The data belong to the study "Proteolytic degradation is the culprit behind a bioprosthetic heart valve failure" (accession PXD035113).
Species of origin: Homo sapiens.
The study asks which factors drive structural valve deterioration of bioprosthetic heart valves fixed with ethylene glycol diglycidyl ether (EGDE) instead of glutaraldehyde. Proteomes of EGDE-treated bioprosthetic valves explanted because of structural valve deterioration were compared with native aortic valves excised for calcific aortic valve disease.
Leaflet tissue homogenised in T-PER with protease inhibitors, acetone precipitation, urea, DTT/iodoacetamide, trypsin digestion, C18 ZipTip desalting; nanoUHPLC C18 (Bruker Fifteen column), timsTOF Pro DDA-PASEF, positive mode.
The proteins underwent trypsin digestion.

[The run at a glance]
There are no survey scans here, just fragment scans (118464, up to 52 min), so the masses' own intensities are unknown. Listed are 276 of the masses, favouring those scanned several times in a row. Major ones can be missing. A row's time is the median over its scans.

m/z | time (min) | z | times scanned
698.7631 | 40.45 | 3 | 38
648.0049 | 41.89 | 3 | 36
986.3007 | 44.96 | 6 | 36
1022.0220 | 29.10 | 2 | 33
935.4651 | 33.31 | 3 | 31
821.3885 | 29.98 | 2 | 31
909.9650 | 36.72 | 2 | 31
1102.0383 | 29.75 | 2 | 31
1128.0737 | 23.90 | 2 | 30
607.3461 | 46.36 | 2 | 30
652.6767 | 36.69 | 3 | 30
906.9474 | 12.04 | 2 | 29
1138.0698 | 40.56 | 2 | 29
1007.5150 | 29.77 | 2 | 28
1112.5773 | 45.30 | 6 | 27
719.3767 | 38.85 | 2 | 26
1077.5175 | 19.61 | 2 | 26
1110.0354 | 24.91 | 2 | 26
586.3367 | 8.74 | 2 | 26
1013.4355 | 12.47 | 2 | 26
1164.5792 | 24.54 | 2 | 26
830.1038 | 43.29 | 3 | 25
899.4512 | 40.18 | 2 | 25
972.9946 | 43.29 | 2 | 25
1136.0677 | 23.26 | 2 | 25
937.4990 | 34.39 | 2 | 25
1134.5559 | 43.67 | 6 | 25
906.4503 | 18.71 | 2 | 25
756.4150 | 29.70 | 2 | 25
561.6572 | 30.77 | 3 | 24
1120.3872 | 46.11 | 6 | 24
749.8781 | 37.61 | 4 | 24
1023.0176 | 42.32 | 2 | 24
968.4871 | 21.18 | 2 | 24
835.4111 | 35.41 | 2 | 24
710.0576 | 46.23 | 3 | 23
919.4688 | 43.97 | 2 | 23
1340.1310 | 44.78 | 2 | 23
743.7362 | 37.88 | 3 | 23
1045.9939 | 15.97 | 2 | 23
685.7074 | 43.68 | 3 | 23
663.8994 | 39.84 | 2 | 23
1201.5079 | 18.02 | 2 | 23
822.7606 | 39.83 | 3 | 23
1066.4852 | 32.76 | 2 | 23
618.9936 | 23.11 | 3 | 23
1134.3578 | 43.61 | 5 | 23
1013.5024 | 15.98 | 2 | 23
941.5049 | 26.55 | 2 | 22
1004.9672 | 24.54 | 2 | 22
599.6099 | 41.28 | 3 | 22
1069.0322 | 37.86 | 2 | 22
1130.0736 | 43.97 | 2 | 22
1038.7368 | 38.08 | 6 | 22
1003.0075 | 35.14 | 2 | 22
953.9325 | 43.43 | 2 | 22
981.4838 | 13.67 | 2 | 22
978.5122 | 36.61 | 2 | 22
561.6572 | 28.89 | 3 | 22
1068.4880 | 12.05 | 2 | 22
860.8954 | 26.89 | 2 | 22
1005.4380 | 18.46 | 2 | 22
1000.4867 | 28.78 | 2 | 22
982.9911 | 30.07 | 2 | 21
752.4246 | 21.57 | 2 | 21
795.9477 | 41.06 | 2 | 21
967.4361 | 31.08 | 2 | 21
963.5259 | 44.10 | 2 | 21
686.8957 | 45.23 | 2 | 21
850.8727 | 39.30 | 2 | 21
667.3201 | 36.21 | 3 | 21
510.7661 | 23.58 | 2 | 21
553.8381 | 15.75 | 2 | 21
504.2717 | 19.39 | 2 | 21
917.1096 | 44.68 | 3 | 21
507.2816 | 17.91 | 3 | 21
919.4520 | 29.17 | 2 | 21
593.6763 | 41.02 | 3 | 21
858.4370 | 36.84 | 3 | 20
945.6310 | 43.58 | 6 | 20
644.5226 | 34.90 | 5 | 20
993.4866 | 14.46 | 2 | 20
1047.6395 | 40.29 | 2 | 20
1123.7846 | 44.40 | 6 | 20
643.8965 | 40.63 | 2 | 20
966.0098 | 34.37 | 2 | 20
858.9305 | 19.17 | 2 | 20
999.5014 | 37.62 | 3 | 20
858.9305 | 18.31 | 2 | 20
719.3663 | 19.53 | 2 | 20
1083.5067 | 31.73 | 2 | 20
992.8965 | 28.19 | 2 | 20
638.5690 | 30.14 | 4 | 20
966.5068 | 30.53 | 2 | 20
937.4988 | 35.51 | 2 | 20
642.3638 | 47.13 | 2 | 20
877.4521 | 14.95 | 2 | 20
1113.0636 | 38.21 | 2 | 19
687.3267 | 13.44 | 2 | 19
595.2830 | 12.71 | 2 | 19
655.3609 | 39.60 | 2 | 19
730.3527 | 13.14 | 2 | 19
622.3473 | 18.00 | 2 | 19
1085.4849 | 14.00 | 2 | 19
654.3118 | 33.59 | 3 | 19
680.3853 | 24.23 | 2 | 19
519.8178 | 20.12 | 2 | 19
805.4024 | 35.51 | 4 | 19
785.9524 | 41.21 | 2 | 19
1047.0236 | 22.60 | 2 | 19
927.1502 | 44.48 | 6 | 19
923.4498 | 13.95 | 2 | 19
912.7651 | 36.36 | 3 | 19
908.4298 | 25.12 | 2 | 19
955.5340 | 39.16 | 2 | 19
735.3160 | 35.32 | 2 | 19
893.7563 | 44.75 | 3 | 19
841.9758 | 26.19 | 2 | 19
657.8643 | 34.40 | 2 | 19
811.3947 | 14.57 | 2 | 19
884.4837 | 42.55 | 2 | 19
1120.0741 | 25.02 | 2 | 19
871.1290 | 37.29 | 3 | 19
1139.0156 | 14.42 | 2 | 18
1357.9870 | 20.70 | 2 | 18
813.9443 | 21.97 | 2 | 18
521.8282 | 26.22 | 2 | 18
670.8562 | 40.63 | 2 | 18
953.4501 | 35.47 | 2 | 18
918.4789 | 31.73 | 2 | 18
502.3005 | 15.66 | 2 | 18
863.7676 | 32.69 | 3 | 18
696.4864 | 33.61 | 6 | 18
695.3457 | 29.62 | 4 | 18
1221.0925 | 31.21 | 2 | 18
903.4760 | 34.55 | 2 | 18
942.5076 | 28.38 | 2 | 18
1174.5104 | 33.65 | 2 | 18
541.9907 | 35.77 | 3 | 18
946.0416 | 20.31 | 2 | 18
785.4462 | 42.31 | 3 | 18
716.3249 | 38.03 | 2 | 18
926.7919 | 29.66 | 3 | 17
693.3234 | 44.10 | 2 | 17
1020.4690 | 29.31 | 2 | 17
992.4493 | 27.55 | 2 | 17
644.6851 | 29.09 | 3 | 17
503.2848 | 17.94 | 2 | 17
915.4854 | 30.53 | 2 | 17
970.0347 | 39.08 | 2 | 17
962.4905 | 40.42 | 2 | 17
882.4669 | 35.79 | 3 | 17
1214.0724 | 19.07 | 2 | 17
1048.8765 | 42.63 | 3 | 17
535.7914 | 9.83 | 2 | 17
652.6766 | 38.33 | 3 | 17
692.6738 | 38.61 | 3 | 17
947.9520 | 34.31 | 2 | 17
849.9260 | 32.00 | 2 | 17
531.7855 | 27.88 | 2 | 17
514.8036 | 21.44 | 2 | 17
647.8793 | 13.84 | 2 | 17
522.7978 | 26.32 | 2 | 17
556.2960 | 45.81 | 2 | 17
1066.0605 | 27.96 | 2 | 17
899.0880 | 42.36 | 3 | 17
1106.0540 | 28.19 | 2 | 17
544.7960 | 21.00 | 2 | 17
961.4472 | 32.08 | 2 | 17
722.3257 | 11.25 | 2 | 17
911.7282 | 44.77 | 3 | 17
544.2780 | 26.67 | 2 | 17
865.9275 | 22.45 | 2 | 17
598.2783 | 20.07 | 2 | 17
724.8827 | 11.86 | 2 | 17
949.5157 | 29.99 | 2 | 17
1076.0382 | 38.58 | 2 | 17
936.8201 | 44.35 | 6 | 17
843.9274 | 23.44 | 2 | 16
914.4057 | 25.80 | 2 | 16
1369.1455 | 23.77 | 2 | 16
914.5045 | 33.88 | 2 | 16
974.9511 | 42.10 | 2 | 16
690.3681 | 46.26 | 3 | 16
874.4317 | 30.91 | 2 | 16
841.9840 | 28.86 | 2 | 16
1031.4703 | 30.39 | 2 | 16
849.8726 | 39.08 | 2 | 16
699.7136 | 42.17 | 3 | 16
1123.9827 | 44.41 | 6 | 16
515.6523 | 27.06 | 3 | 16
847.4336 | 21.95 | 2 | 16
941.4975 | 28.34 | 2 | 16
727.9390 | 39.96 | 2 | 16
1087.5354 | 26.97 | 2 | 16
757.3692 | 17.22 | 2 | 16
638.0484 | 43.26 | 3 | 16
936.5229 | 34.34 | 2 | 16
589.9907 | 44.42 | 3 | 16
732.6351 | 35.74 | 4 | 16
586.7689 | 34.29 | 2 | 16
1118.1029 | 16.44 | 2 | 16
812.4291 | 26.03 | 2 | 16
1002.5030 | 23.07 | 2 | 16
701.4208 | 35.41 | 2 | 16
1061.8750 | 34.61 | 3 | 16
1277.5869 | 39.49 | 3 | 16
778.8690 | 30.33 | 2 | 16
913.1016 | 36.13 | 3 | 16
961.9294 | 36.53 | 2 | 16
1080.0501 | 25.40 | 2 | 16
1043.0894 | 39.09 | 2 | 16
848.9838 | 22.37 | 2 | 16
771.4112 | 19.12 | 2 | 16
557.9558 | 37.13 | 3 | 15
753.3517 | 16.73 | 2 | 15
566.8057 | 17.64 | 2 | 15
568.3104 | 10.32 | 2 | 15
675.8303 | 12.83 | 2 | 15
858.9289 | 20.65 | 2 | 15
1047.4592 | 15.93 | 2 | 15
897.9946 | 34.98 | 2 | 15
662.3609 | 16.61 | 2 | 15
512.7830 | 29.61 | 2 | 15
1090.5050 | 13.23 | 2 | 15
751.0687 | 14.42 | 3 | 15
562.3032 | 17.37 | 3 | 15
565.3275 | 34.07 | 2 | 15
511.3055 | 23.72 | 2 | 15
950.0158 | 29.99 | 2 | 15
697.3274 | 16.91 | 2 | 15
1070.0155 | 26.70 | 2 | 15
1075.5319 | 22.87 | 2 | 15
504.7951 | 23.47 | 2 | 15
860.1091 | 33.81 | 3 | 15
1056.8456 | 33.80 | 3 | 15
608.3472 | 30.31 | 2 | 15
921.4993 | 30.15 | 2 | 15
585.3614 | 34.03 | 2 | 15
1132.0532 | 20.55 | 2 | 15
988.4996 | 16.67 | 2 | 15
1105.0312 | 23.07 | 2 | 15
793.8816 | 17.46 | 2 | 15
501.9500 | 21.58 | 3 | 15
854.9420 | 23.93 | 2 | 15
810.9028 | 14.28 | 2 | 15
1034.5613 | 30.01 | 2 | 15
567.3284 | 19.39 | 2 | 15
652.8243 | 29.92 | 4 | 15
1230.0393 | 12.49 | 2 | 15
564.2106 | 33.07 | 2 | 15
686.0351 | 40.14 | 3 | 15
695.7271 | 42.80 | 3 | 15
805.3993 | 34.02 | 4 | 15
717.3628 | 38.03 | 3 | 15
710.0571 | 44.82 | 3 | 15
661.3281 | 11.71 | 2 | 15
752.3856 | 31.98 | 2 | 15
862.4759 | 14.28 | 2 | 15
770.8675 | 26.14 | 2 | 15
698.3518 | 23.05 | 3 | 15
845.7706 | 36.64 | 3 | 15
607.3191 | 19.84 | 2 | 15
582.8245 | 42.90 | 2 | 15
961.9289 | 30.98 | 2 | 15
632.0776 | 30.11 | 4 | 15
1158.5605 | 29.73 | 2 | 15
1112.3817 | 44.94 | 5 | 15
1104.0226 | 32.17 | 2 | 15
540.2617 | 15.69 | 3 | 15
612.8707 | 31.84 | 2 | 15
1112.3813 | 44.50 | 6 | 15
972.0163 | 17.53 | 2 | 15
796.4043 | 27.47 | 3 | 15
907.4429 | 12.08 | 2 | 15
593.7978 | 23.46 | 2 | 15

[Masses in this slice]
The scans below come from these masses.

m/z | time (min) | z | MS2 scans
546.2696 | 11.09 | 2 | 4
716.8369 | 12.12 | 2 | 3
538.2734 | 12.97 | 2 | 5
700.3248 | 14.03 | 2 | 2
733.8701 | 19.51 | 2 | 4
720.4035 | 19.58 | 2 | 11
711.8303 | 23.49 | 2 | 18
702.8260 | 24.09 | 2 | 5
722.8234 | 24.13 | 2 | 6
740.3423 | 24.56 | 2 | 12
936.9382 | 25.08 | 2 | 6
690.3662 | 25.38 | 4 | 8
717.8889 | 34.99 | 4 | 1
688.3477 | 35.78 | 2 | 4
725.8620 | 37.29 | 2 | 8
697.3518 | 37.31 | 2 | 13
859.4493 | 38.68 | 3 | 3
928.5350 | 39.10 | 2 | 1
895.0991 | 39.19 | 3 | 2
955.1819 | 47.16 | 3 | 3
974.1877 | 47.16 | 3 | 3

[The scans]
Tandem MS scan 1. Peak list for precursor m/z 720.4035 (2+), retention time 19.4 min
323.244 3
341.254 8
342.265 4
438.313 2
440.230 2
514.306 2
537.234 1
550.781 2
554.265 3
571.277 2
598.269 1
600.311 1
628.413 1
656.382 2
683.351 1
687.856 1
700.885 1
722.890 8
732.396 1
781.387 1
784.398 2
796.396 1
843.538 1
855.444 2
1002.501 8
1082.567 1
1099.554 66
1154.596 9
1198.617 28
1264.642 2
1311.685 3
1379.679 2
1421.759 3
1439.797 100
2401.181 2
Best hit: KLVPFATELHER - near certain
Interpreted peaks: b3-H2O 323.244 | b3 341.254 | b4 438.313 | y5 683.351 | y6 784.398 | y7 855.444 | y8 1002.501 | y9 1099.554 | y10 1198.617 | y11 1311.685 | precursor 1439.797

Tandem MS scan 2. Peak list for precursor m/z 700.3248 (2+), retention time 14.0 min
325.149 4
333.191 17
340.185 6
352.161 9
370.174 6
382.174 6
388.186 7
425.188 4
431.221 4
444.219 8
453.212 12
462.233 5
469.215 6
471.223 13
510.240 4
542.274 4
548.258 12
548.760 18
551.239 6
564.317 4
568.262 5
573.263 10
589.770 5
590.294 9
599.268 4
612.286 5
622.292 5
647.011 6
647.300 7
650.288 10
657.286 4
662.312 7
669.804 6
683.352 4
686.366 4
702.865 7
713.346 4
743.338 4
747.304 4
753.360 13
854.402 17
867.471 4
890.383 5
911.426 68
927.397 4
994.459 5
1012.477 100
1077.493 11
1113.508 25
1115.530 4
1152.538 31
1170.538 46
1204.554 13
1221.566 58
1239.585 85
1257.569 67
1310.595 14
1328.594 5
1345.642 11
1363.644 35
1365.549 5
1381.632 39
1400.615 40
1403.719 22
Best hit: AASGTTGTYQEWK - near certain
Interpreted peaks: y2 333.191 | b5-H2O 370.174 | b5 388.186 | y3-H2O 444.219 | y3 462.233 | b6-H2O 471.223 | y9-H2O++ 548.258 | y9-NH3++ 548.760 | y4-NH3 573.263 | y4 590.294 | b8 647.300 | y5 753.360 | y6 854.402 | y7 911.426 | y8-H2O 994.459 | y8 1012.477 | y9 1113.508 | y10-H2O 1152.538 | y10 1170.538 | y11-H2O 1239.585 | y11 1257.569 | y12-H2O 1310.595 | y12 1328.594

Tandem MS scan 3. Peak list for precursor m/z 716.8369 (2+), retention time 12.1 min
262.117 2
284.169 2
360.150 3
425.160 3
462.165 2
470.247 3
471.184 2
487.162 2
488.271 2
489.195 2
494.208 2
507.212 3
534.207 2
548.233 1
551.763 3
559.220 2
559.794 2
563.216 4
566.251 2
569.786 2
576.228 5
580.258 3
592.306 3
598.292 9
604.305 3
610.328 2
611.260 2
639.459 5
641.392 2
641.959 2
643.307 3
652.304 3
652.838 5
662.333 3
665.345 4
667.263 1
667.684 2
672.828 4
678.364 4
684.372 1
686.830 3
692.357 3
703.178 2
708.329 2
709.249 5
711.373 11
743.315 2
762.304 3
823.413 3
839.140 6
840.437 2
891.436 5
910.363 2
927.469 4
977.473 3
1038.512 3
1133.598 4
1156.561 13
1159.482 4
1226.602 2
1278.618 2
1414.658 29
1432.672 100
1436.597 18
Best hit: EFTESQLQEGKH - likely
Interpreted peaks: y2 284.169 | b3-H2O 360.150 | b4-H2O 489.195 | b4 507.212 | y10-H2O++ 569.786 | b5-H2O 576.228 | y5 598.292 | y11-H2O++ 643.307 | precursor-NH3++ 708.329 | y6 711.373 | y10 1156.561 | precursor 1432.672

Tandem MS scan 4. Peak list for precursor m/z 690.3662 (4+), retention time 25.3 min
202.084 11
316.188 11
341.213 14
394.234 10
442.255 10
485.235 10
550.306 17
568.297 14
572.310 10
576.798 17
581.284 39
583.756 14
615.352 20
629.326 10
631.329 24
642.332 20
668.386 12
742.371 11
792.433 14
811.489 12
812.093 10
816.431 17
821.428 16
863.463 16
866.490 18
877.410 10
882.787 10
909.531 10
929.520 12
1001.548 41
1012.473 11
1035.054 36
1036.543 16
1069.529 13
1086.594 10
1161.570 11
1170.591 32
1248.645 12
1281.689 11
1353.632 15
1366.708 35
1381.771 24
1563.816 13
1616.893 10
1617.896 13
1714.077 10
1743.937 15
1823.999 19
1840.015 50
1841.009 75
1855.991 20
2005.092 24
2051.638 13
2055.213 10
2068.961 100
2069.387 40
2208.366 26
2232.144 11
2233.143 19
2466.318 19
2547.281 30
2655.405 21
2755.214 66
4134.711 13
Best hit: no peptide assigned

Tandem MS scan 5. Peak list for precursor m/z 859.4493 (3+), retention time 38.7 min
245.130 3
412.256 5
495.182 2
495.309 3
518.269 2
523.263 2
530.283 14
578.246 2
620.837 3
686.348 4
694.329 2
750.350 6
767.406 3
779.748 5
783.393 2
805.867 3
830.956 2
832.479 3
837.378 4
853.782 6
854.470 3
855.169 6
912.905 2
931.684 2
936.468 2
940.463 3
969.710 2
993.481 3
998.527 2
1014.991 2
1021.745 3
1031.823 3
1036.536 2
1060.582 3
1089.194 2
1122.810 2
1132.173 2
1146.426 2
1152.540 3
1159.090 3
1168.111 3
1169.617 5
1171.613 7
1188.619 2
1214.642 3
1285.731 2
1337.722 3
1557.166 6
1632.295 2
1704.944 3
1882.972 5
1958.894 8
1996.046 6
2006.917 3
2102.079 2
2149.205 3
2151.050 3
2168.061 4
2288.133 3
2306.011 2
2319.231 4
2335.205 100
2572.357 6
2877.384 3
Best hit: QLPGGQNPVSYVYLEVVSKHFSK - toss-up
Interpreted peaks: y4 518.269 | y7 832.479 | precursor-NH3+++ 853.782 | y17++ 998.527 | y9 1060.582 | y21-H2O++ 1159.090 | y21++ 1168.111 | y17 1996.046 | y21 2335.205

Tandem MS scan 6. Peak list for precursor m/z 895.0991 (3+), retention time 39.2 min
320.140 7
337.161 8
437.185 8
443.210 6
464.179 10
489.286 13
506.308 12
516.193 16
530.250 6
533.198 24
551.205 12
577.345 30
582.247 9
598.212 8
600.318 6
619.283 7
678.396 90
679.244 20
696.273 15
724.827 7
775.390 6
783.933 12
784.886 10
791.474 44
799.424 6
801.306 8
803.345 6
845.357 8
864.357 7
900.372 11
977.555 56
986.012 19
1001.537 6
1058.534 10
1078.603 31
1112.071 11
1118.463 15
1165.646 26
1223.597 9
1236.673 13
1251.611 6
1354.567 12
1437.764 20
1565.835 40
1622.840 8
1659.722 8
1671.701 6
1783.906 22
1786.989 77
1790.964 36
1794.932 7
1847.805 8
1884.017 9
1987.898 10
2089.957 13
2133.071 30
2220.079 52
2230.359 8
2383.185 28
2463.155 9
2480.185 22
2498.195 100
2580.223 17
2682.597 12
Best hit: NADYSYSVW[+31.9898]KGGSASTWLTAFALR - likely
Interpreted peaks: b4 464.179 | y8++ 489.286 | y4 506.308 | b5-H2O 533.198 | b5 551.205 | y5 577.345 | y6 678.396 | b6-H2O 696.273 | y7 791.474 | b7 801.306 | b15++ 803.345 | b16-NH3++ 845.357 | b8 900.372 | y8 977.555 | y19-NH3++ 1058.534 | y9 1078.603 | y10 1165.646 | y11 1236.673 | y14 1437.764 | y15 1565.835 | y16 1783.906 | b18-H2O 1987.898 | y19 2133.071 | y20 2220.079 | y21 2383.185 | y22-H2O 2480.185 | y22 2498.195

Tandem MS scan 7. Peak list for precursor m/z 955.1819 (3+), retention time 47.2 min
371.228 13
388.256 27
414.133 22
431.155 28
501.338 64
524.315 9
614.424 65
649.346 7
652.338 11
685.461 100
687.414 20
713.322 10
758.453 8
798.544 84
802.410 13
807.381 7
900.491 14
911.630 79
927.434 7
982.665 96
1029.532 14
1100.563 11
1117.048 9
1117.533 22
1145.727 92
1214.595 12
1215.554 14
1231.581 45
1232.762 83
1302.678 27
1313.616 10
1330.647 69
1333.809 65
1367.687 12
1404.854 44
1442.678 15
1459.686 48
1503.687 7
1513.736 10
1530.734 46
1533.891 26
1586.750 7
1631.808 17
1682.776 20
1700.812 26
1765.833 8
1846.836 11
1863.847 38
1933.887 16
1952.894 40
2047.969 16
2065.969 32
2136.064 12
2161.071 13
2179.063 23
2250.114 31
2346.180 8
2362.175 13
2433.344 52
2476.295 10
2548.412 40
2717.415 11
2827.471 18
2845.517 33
Best hit: WEDPGKQLYNVEATSYALLALLQLK - near certain
Interpreted peaks: y3-NH3 371.228 | y3 388.256 | b3 431.155 | y4 501.338 | y5 614.424 | y6 685.461 | b6 713.322 | y14-H2O++ 758.453 | y7 798.544 | b14-H2O++ 807.381 | y8 911.630 | y9 982.665 | b20-NH3++ 1117.048 | b9 1117.533 | y10 1145.727 | b10 1231.581 | y11 1232.762 | b23++ 1302.678 | b11-NH3 1313.616 | b11 1330.647 | y12 1333.809 | y13 1404.854 | b12-NH3 1442.678 | b12 1459.686 | b13 1530.734 | y14 1533.891 | b15-H2O 1700.812 | b16-H2O 1863.847 | b17 1952.894 | b18-H2O 2047.969 | b18 2065.969 | b19-H2O 2161.071 | b19 2179.063 | b20 2250.114 | b21-NH3 2346.180 | y22 2433.344 | b22 2476.295 | y23 2548.412 | b24 2717.415

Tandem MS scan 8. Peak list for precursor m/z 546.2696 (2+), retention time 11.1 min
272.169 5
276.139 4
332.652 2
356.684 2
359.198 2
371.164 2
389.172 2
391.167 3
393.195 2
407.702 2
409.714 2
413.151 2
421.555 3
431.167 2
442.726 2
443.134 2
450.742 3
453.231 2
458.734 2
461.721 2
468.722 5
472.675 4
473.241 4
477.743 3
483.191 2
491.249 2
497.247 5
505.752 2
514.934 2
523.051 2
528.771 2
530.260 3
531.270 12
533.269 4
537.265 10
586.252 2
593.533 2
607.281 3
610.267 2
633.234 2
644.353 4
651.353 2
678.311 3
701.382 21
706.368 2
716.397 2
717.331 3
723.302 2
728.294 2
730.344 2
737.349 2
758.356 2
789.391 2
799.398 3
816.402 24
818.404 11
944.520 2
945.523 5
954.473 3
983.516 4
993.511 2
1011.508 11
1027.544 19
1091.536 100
Best hit: M[+15.9949]KDGLC[+57.0215]VPR - near certain
Interpreted peaks: y2 272.169 | b2 276.139 | b3 391.167 | b4-NH3 431.167 | y4 531.270 | precursor-H2O++ 537.265 | y5 644.353 | y6 701.382 | y7 816.402 | precursor 1091.536

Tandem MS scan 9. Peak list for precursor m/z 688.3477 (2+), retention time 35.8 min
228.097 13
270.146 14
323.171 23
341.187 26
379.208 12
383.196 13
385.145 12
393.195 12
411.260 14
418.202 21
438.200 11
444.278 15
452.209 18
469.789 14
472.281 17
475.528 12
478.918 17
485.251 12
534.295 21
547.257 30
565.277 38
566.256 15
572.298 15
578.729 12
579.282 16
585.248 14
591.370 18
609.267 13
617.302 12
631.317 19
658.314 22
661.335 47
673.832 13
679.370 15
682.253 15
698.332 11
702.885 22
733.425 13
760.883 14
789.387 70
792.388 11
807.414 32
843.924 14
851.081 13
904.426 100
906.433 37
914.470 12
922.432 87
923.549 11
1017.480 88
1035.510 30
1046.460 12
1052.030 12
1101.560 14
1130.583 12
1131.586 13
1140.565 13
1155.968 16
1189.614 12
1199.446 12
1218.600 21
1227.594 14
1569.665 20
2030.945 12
Best hit: not identified

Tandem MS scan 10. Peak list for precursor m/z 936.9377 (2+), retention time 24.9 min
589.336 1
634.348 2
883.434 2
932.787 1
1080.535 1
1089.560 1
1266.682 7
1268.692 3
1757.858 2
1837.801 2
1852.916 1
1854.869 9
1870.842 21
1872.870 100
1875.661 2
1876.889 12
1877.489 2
Best hit: DSGRDYVSQFEGSALGK[+57.0215] - long shot / DSGRDYVSQFE[+57.0215]GSALGK - long shot
Same sequence; the site is what is uncertain.
Interpreted peaks for the first candidate: y6 589.336 | y10 1080.535 | y16 1757.858 | precursor 1872.870

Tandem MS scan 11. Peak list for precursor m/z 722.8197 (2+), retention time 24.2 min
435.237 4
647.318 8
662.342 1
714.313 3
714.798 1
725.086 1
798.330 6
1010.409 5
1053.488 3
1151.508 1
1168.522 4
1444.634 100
Best hit: FEDGVLDPDYPR + a sodium ion in place of a proton (+21.982 Da) (site open) - toss-up
Interpreted peaks: y3 435.237 | y5 647.318 | precursor-NH3++ 714.313 | b7 798.330 | b9 1010.409 | y9 1053.488 | y10-NH3 1151.508 | y10 1168.522 | precursor 1444.634

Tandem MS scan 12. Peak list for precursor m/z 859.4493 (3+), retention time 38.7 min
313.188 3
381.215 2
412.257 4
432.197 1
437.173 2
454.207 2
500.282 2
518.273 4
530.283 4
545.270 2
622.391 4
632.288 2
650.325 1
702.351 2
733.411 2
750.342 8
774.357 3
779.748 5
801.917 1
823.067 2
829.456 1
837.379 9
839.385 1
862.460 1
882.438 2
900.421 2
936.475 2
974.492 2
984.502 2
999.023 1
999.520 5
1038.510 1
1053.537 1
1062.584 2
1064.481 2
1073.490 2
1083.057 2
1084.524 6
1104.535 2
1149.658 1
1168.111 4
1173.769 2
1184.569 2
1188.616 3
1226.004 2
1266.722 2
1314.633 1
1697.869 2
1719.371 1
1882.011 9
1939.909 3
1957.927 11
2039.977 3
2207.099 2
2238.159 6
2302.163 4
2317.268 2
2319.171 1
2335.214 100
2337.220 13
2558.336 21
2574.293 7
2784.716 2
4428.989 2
Best hit: QLPGGQNPVSYVYLEVVSKHFSK - very likely
Interpreted peaks: y3 381.215 | internal PGGQN 454.207 | y4 518.273 | y21++ 1168.111 | y16 1882.011 | y20 2238.159 | y21 2335.214

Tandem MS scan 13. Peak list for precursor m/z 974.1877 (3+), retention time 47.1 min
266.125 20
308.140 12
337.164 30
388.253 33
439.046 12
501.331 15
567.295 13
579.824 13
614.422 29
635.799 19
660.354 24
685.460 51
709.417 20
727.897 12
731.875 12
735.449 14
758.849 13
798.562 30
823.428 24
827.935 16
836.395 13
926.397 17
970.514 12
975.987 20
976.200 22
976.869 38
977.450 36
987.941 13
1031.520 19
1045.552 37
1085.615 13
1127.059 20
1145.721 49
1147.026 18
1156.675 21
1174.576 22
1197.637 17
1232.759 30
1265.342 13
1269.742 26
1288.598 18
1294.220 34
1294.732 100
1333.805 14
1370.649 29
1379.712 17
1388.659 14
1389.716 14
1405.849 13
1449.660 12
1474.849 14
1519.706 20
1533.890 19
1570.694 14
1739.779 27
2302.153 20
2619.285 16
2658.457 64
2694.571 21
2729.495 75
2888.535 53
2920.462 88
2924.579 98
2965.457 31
Best hit: [+57.0215]-WEDPGKQLYNVEATSYALLALLQLK - long shot / WEDPGK[+57.0215]QLYNVEATSYALLALLQLK - long shot
Same sequence; the site is what is uncertain.
Interpreted peaks for the first candidate: y3 388.253 | y4 501.331 | y5 614.422 | b10-H2O++ 635.799 | y6 685.460 | b12++ 758.849 | b14-NH3++ 836.395 | y10 1145.721 | b9 1174.576 | y11 1232.759 | b10 1288.598 | y12 1333.805 | b11-NH3 1370.649 | y14 1533.890 | b13-NH3 1570.694

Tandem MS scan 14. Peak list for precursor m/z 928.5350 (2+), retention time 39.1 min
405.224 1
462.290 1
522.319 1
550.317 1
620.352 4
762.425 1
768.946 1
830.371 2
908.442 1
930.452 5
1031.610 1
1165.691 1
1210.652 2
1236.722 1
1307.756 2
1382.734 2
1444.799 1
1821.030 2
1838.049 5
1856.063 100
Best hit: GLLGAHAAAITAYALTLTK - very likely
Interpreted peaks: y4 462.290 | b7 620.352 | b9 762.425 | y11 1165.691 | b13 1210.652 | y12 1236.722 | y13 1307.756 | y14 1444.799 | precursor 1856.063

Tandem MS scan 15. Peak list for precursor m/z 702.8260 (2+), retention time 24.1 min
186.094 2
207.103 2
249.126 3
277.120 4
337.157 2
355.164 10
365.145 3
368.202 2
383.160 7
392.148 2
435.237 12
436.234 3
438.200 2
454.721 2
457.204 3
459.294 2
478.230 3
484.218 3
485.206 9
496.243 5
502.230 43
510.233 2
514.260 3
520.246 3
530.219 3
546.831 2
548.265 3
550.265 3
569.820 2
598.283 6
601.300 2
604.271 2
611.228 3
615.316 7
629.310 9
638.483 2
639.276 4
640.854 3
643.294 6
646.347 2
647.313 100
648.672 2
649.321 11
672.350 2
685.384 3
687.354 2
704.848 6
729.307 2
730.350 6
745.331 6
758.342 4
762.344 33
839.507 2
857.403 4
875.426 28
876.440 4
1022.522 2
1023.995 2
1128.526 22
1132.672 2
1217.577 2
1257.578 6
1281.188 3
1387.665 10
Best hit: no reliable match

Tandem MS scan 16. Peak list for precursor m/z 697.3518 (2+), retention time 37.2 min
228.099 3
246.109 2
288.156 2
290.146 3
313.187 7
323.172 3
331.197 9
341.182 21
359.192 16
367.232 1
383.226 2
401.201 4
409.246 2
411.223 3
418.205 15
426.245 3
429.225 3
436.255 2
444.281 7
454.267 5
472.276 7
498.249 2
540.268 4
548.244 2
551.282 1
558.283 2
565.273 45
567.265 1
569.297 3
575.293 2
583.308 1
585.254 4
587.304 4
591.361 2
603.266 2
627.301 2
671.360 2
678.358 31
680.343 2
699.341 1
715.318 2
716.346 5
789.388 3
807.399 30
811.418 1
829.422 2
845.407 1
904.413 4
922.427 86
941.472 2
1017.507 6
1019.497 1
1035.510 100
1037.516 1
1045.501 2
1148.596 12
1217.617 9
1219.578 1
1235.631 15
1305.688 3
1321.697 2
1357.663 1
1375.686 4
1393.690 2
Best hit: ASSIIDELFQDR - near certain
Interpreted peaks: b3-H2O 228.099 | b3 246.109 | internal SSI 288.156 | y2 290.146 | a4 331.197 | b4-H2O 341.182 | b4 359.192 | y3 418.205 | a5 444.281 | b5-H2O 454.267 | b5 472.276 | y4-NH3 548.244 | y4 565.273 | b6-H2O 569.297 | b6 587.304 | y5 678.358 | b7 716.346 | y6-H2O 789.388 | y6 807.399 | b8-H2O 811.418 | y7-H2O 904.413 | y7 922.427 | y8-H2O 1017.507 | y8 1035.510 | y9 1148.596 | y10-H2O 1217.617 | b11 1219.578 | y10 1235.631 | precursor 1393.690

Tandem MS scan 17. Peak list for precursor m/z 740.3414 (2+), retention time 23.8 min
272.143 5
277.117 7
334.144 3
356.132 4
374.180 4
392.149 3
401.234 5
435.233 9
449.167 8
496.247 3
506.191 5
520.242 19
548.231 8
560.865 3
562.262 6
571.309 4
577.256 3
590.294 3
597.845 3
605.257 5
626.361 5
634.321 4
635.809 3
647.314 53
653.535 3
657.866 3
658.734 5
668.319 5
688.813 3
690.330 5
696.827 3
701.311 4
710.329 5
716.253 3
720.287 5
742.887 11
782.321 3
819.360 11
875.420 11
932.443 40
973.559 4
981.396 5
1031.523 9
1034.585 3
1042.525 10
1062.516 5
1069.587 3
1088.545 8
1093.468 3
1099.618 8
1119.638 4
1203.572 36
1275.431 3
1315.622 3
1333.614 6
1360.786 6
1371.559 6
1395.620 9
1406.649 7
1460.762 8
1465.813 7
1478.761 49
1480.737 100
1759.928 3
Best hit: FEDGVLD[+57.0215]PDYPR - likely
Interpreted peaks: b2 277.117 | b3 392.149 | y3 435.233 | b4 449.167 | a5 520.242 | b5 548.231 | y5 647.314 | y6 819.360 | y7 932.443 | y8 1031.523 | y9 1088.545 | y10 1203.572

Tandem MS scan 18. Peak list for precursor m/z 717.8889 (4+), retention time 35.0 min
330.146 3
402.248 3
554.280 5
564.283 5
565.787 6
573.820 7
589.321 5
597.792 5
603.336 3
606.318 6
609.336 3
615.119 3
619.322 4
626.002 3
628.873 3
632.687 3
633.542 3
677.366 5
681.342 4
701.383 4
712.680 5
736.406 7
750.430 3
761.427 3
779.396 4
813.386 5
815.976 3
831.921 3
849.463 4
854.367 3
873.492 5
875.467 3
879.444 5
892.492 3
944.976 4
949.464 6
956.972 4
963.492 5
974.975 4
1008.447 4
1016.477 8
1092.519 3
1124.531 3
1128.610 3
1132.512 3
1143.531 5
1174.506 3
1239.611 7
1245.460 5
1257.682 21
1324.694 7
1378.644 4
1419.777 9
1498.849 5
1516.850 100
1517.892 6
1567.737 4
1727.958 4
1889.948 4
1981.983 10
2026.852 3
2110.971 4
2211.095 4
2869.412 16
Best hit: VFKDVFLEM[+15.9949]NIPYSVVRGEQIQLK - toss-up
Interpreted peaks: b9-H2O++ 554.280 | y11++ 628.873 | b6 736.406 | b10 1239.611 | y13-H2O 1498.849 | y13 1516.850

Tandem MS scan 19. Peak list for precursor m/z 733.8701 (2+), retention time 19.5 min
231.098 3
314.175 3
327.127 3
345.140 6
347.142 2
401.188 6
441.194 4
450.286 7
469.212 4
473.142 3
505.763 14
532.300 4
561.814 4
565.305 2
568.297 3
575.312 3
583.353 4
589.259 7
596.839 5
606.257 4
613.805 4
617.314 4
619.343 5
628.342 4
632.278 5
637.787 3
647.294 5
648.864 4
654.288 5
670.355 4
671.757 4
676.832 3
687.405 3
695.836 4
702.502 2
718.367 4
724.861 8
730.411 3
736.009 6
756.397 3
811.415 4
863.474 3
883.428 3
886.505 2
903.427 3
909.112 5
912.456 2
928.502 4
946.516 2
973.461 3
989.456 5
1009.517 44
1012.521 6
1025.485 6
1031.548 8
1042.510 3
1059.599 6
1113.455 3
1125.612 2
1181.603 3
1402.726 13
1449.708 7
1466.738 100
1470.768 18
Best hit: ESQLPTVM[+15.9949]DFRK - near certain
Interpreted peaks: b3-H2O 327.127 | b3 345.140 | b4-NH3 441.194 | y3 450.286 | y4 565.305 | y10-NH3++ 617.314 | precursor-H2O++ 724.861 | y6 811.415 | y7 912.456 | y8 1009.517 | precursor 1466.738

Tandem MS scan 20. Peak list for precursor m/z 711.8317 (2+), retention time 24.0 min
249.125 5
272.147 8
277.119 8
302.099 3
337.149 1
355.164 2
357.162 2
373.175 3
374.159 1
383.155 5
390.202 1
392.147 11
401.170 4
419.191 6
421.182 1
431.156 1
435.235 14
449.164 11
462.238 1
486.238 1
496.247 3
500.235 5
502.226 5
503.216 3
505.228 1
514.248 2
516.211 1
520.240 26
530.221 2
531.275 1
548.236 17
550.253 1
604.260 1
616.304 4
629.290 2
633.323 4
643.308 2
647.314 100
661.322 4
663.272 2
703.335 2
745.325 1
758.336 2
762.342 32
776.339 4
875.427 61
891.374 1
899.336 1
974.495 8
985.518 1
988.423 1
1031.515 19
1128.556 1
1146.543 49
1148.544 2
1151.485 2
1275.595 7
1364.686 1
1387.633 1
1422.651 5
Best hit: FEDGVLDPDYPR - near certain
Interpreted peaks: a2 249.125 | b2 277.119 | internal EDG 302.099 | b3 392.147 | internal EDGV 401.170 | b4-H2O 431.156 | y3 435.235 | b4 449.164 | a5 520.240 | b5-H2O 530.221 | b5 548.236 | y11-H2O++ 629.290 | a6 633.323 | b6-H2O 643.308 | y5 647.314 | b6 661.322 | y6-NH3 745.325 | b7-H2O 758.336 | y6 762.342 | b7 776.339 | y7 875.427 | y8 974.495 | b9 988.423 | y9 1031.515 | y10 1146.543 | b10 1151.485 | y11 1275.595 | precursor 1422.651

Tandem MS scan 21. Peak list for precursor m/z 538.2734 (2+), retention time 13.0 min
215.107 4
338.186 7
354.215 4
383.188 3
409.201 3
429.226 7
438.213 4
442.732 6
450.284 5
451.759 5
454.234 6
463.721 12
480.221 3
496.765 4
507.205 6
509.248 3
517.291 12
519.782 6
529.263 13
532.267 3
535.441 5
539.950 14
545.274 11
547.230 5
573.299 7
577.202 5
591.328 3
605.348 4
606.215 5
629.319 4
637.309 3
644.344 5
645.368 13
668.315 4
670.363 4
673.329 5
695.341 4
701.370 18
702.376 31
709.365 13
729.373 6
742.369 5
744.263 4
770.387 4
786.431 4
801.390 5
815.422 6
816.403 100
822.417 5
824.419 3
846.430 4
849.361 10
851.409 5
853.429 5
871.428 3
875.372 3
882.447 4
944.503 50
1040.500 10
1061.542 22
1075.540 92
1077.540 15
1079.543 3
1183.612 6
Against scan 8, this peptide measures about 15.99 Da lighter. The peaks in common include scan 8's y5, y6 and y7.
Best hit: MKDGLC[+57.0215]VPR - near certain
Interpreted peaks: y3-NH3 354.215 | precursor-H2O++ 529.263 | b5 545.274 | y5 644.344 | y6 701.370 | y7 816.403 | y8 944.503 | precursor 1075.540

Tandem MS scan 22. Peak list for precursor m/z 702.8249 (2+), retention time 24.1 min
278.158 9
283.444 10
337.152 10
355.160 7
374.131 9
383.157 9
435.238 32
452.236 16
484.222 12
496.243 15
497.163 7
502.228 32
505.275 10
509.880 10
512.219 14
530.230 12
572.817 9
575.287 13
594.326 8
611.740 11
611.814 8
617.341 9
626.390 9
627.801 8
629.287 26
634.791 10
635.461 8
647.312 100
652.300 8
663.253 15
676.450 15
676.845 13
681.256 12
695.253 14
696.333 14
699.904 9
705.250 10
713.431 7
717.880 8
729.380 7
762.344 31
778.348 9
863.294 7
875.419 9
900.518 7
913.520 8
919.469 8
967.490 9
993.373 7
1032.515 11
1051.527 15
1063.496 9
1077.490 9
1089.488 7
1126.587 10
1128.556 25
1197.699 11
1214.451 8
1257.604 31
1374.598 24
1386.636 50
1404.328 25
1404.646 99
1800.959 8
Best hit: FED[-18.0106]GVLDPDYPR - toss-up / FE[-18.0106]DGVLDPDYPR - toss-up
Same sequence; the site is what is uncertain.
Interpreted peaks for the first candidate: b3 374.131 | internal ED[-18.0106]GV 383.157 | y3 435.238 | a5 502.228 | b5-H2O 512.219 | b5 530.230 | y11++ 629.287 | y5 647.312 | y6 762.344 | y7 875.419 | precursor 1404.646

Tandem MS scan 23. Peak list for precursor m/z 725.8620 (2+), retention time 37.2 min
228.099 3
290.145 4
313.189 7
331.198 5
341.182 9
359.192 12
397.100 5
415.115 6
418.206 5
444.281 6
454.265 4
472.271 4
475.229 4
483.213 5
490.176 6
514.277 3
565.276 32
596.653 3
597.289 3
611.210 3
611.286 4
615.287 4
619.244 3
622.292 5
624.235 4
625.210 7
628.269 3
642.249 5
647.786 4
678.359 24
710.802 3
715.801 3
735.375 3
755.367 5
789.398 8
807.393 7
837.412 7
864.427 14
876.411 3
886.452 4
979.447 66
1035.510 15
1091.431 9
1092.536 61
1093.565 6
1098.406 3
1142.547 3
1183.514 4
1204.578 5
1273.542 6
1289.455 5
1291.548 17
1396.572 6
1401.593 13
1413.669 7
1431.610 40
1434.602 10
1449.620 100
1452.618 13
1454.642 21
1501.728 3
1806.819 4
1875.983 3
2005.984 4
Best hit: ASSIIDE[+57.0215]LFQDR - long shot / ASSIID[+57.0215]ELFQDR - long shot
Same sequence; the site is what is uncertain.
Interpreted peaks for the first candidate: b3-H2O 228.099 | y2 290.145 | a4 331.198 | b4-H2O 341.182 | b4 359.192 | y3 418.206 | a5 444.281 | b5-H2O 454.265 | b5 472.271 | y4 565.276 | y5 678.359 | b7-H2O 755.367 | y6 864.427 | b8 886.452 | y7 979.447 | y8 1092.536

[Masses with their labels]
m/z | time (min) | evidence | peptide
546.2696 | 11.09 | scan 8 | M[+15.9949]KDGLC[+57.0215]VPR
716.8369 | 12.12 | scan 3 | EFTESQLQEGKH (uncertain)
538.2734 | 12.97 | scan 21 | MKDGLC[+57.0215]VPR
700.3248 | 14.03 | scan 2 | AASGTTGTYQEWK
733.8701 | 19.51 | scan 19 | ESQLPTVM[+15.9949]DFRK
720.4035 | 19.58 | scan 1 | KLVPFATELHER
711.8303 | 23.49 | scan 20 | FEDGVLDPDYPR
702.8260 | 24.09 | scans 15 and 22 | FED[-18.0106]GVLDPDYPR (site uncertain)
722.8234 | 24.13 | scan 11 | FEDGVLDPDYPR with a sodium ion in place of a proton (+21.982 Da); the site is not settled (only a guess)
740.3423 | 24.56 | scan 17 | FEDGVLD[+57.0215]PDYPR (uncertain)
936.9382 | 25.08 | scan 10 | DSGRDYVSQFEGSALGK[+57.0215] (only a guess)
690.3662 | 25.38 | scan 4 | unlabelled
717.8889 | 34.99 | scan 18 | VFKDVFLEM[+15.9949]NIPYSVVRGEQIQLK (uncertain)
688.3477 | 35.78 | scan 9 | unlabelled
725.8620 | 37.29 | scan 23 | ASSIIDE[+57.0215]LFQDR (only a guess)
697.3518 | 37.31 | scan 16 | ASSIIDELFQDR
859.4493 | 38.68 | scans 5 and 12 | QLPGGQNPVSYVYLEVVSKHFSK
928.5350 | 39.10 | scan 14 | GLLGAHAAAITAYALTLTK
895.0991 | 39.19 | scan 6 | NADYSYSVW[+31.9898]KGGSASTWLTAFALR (uncertain)
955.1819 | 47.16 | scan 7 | WEDPGKQLYNVEATSYALLALLQLK
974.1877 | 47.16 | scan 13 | [+57.0215]-WEDPGKQLYNVEATSYALLALLQLK (only a guess)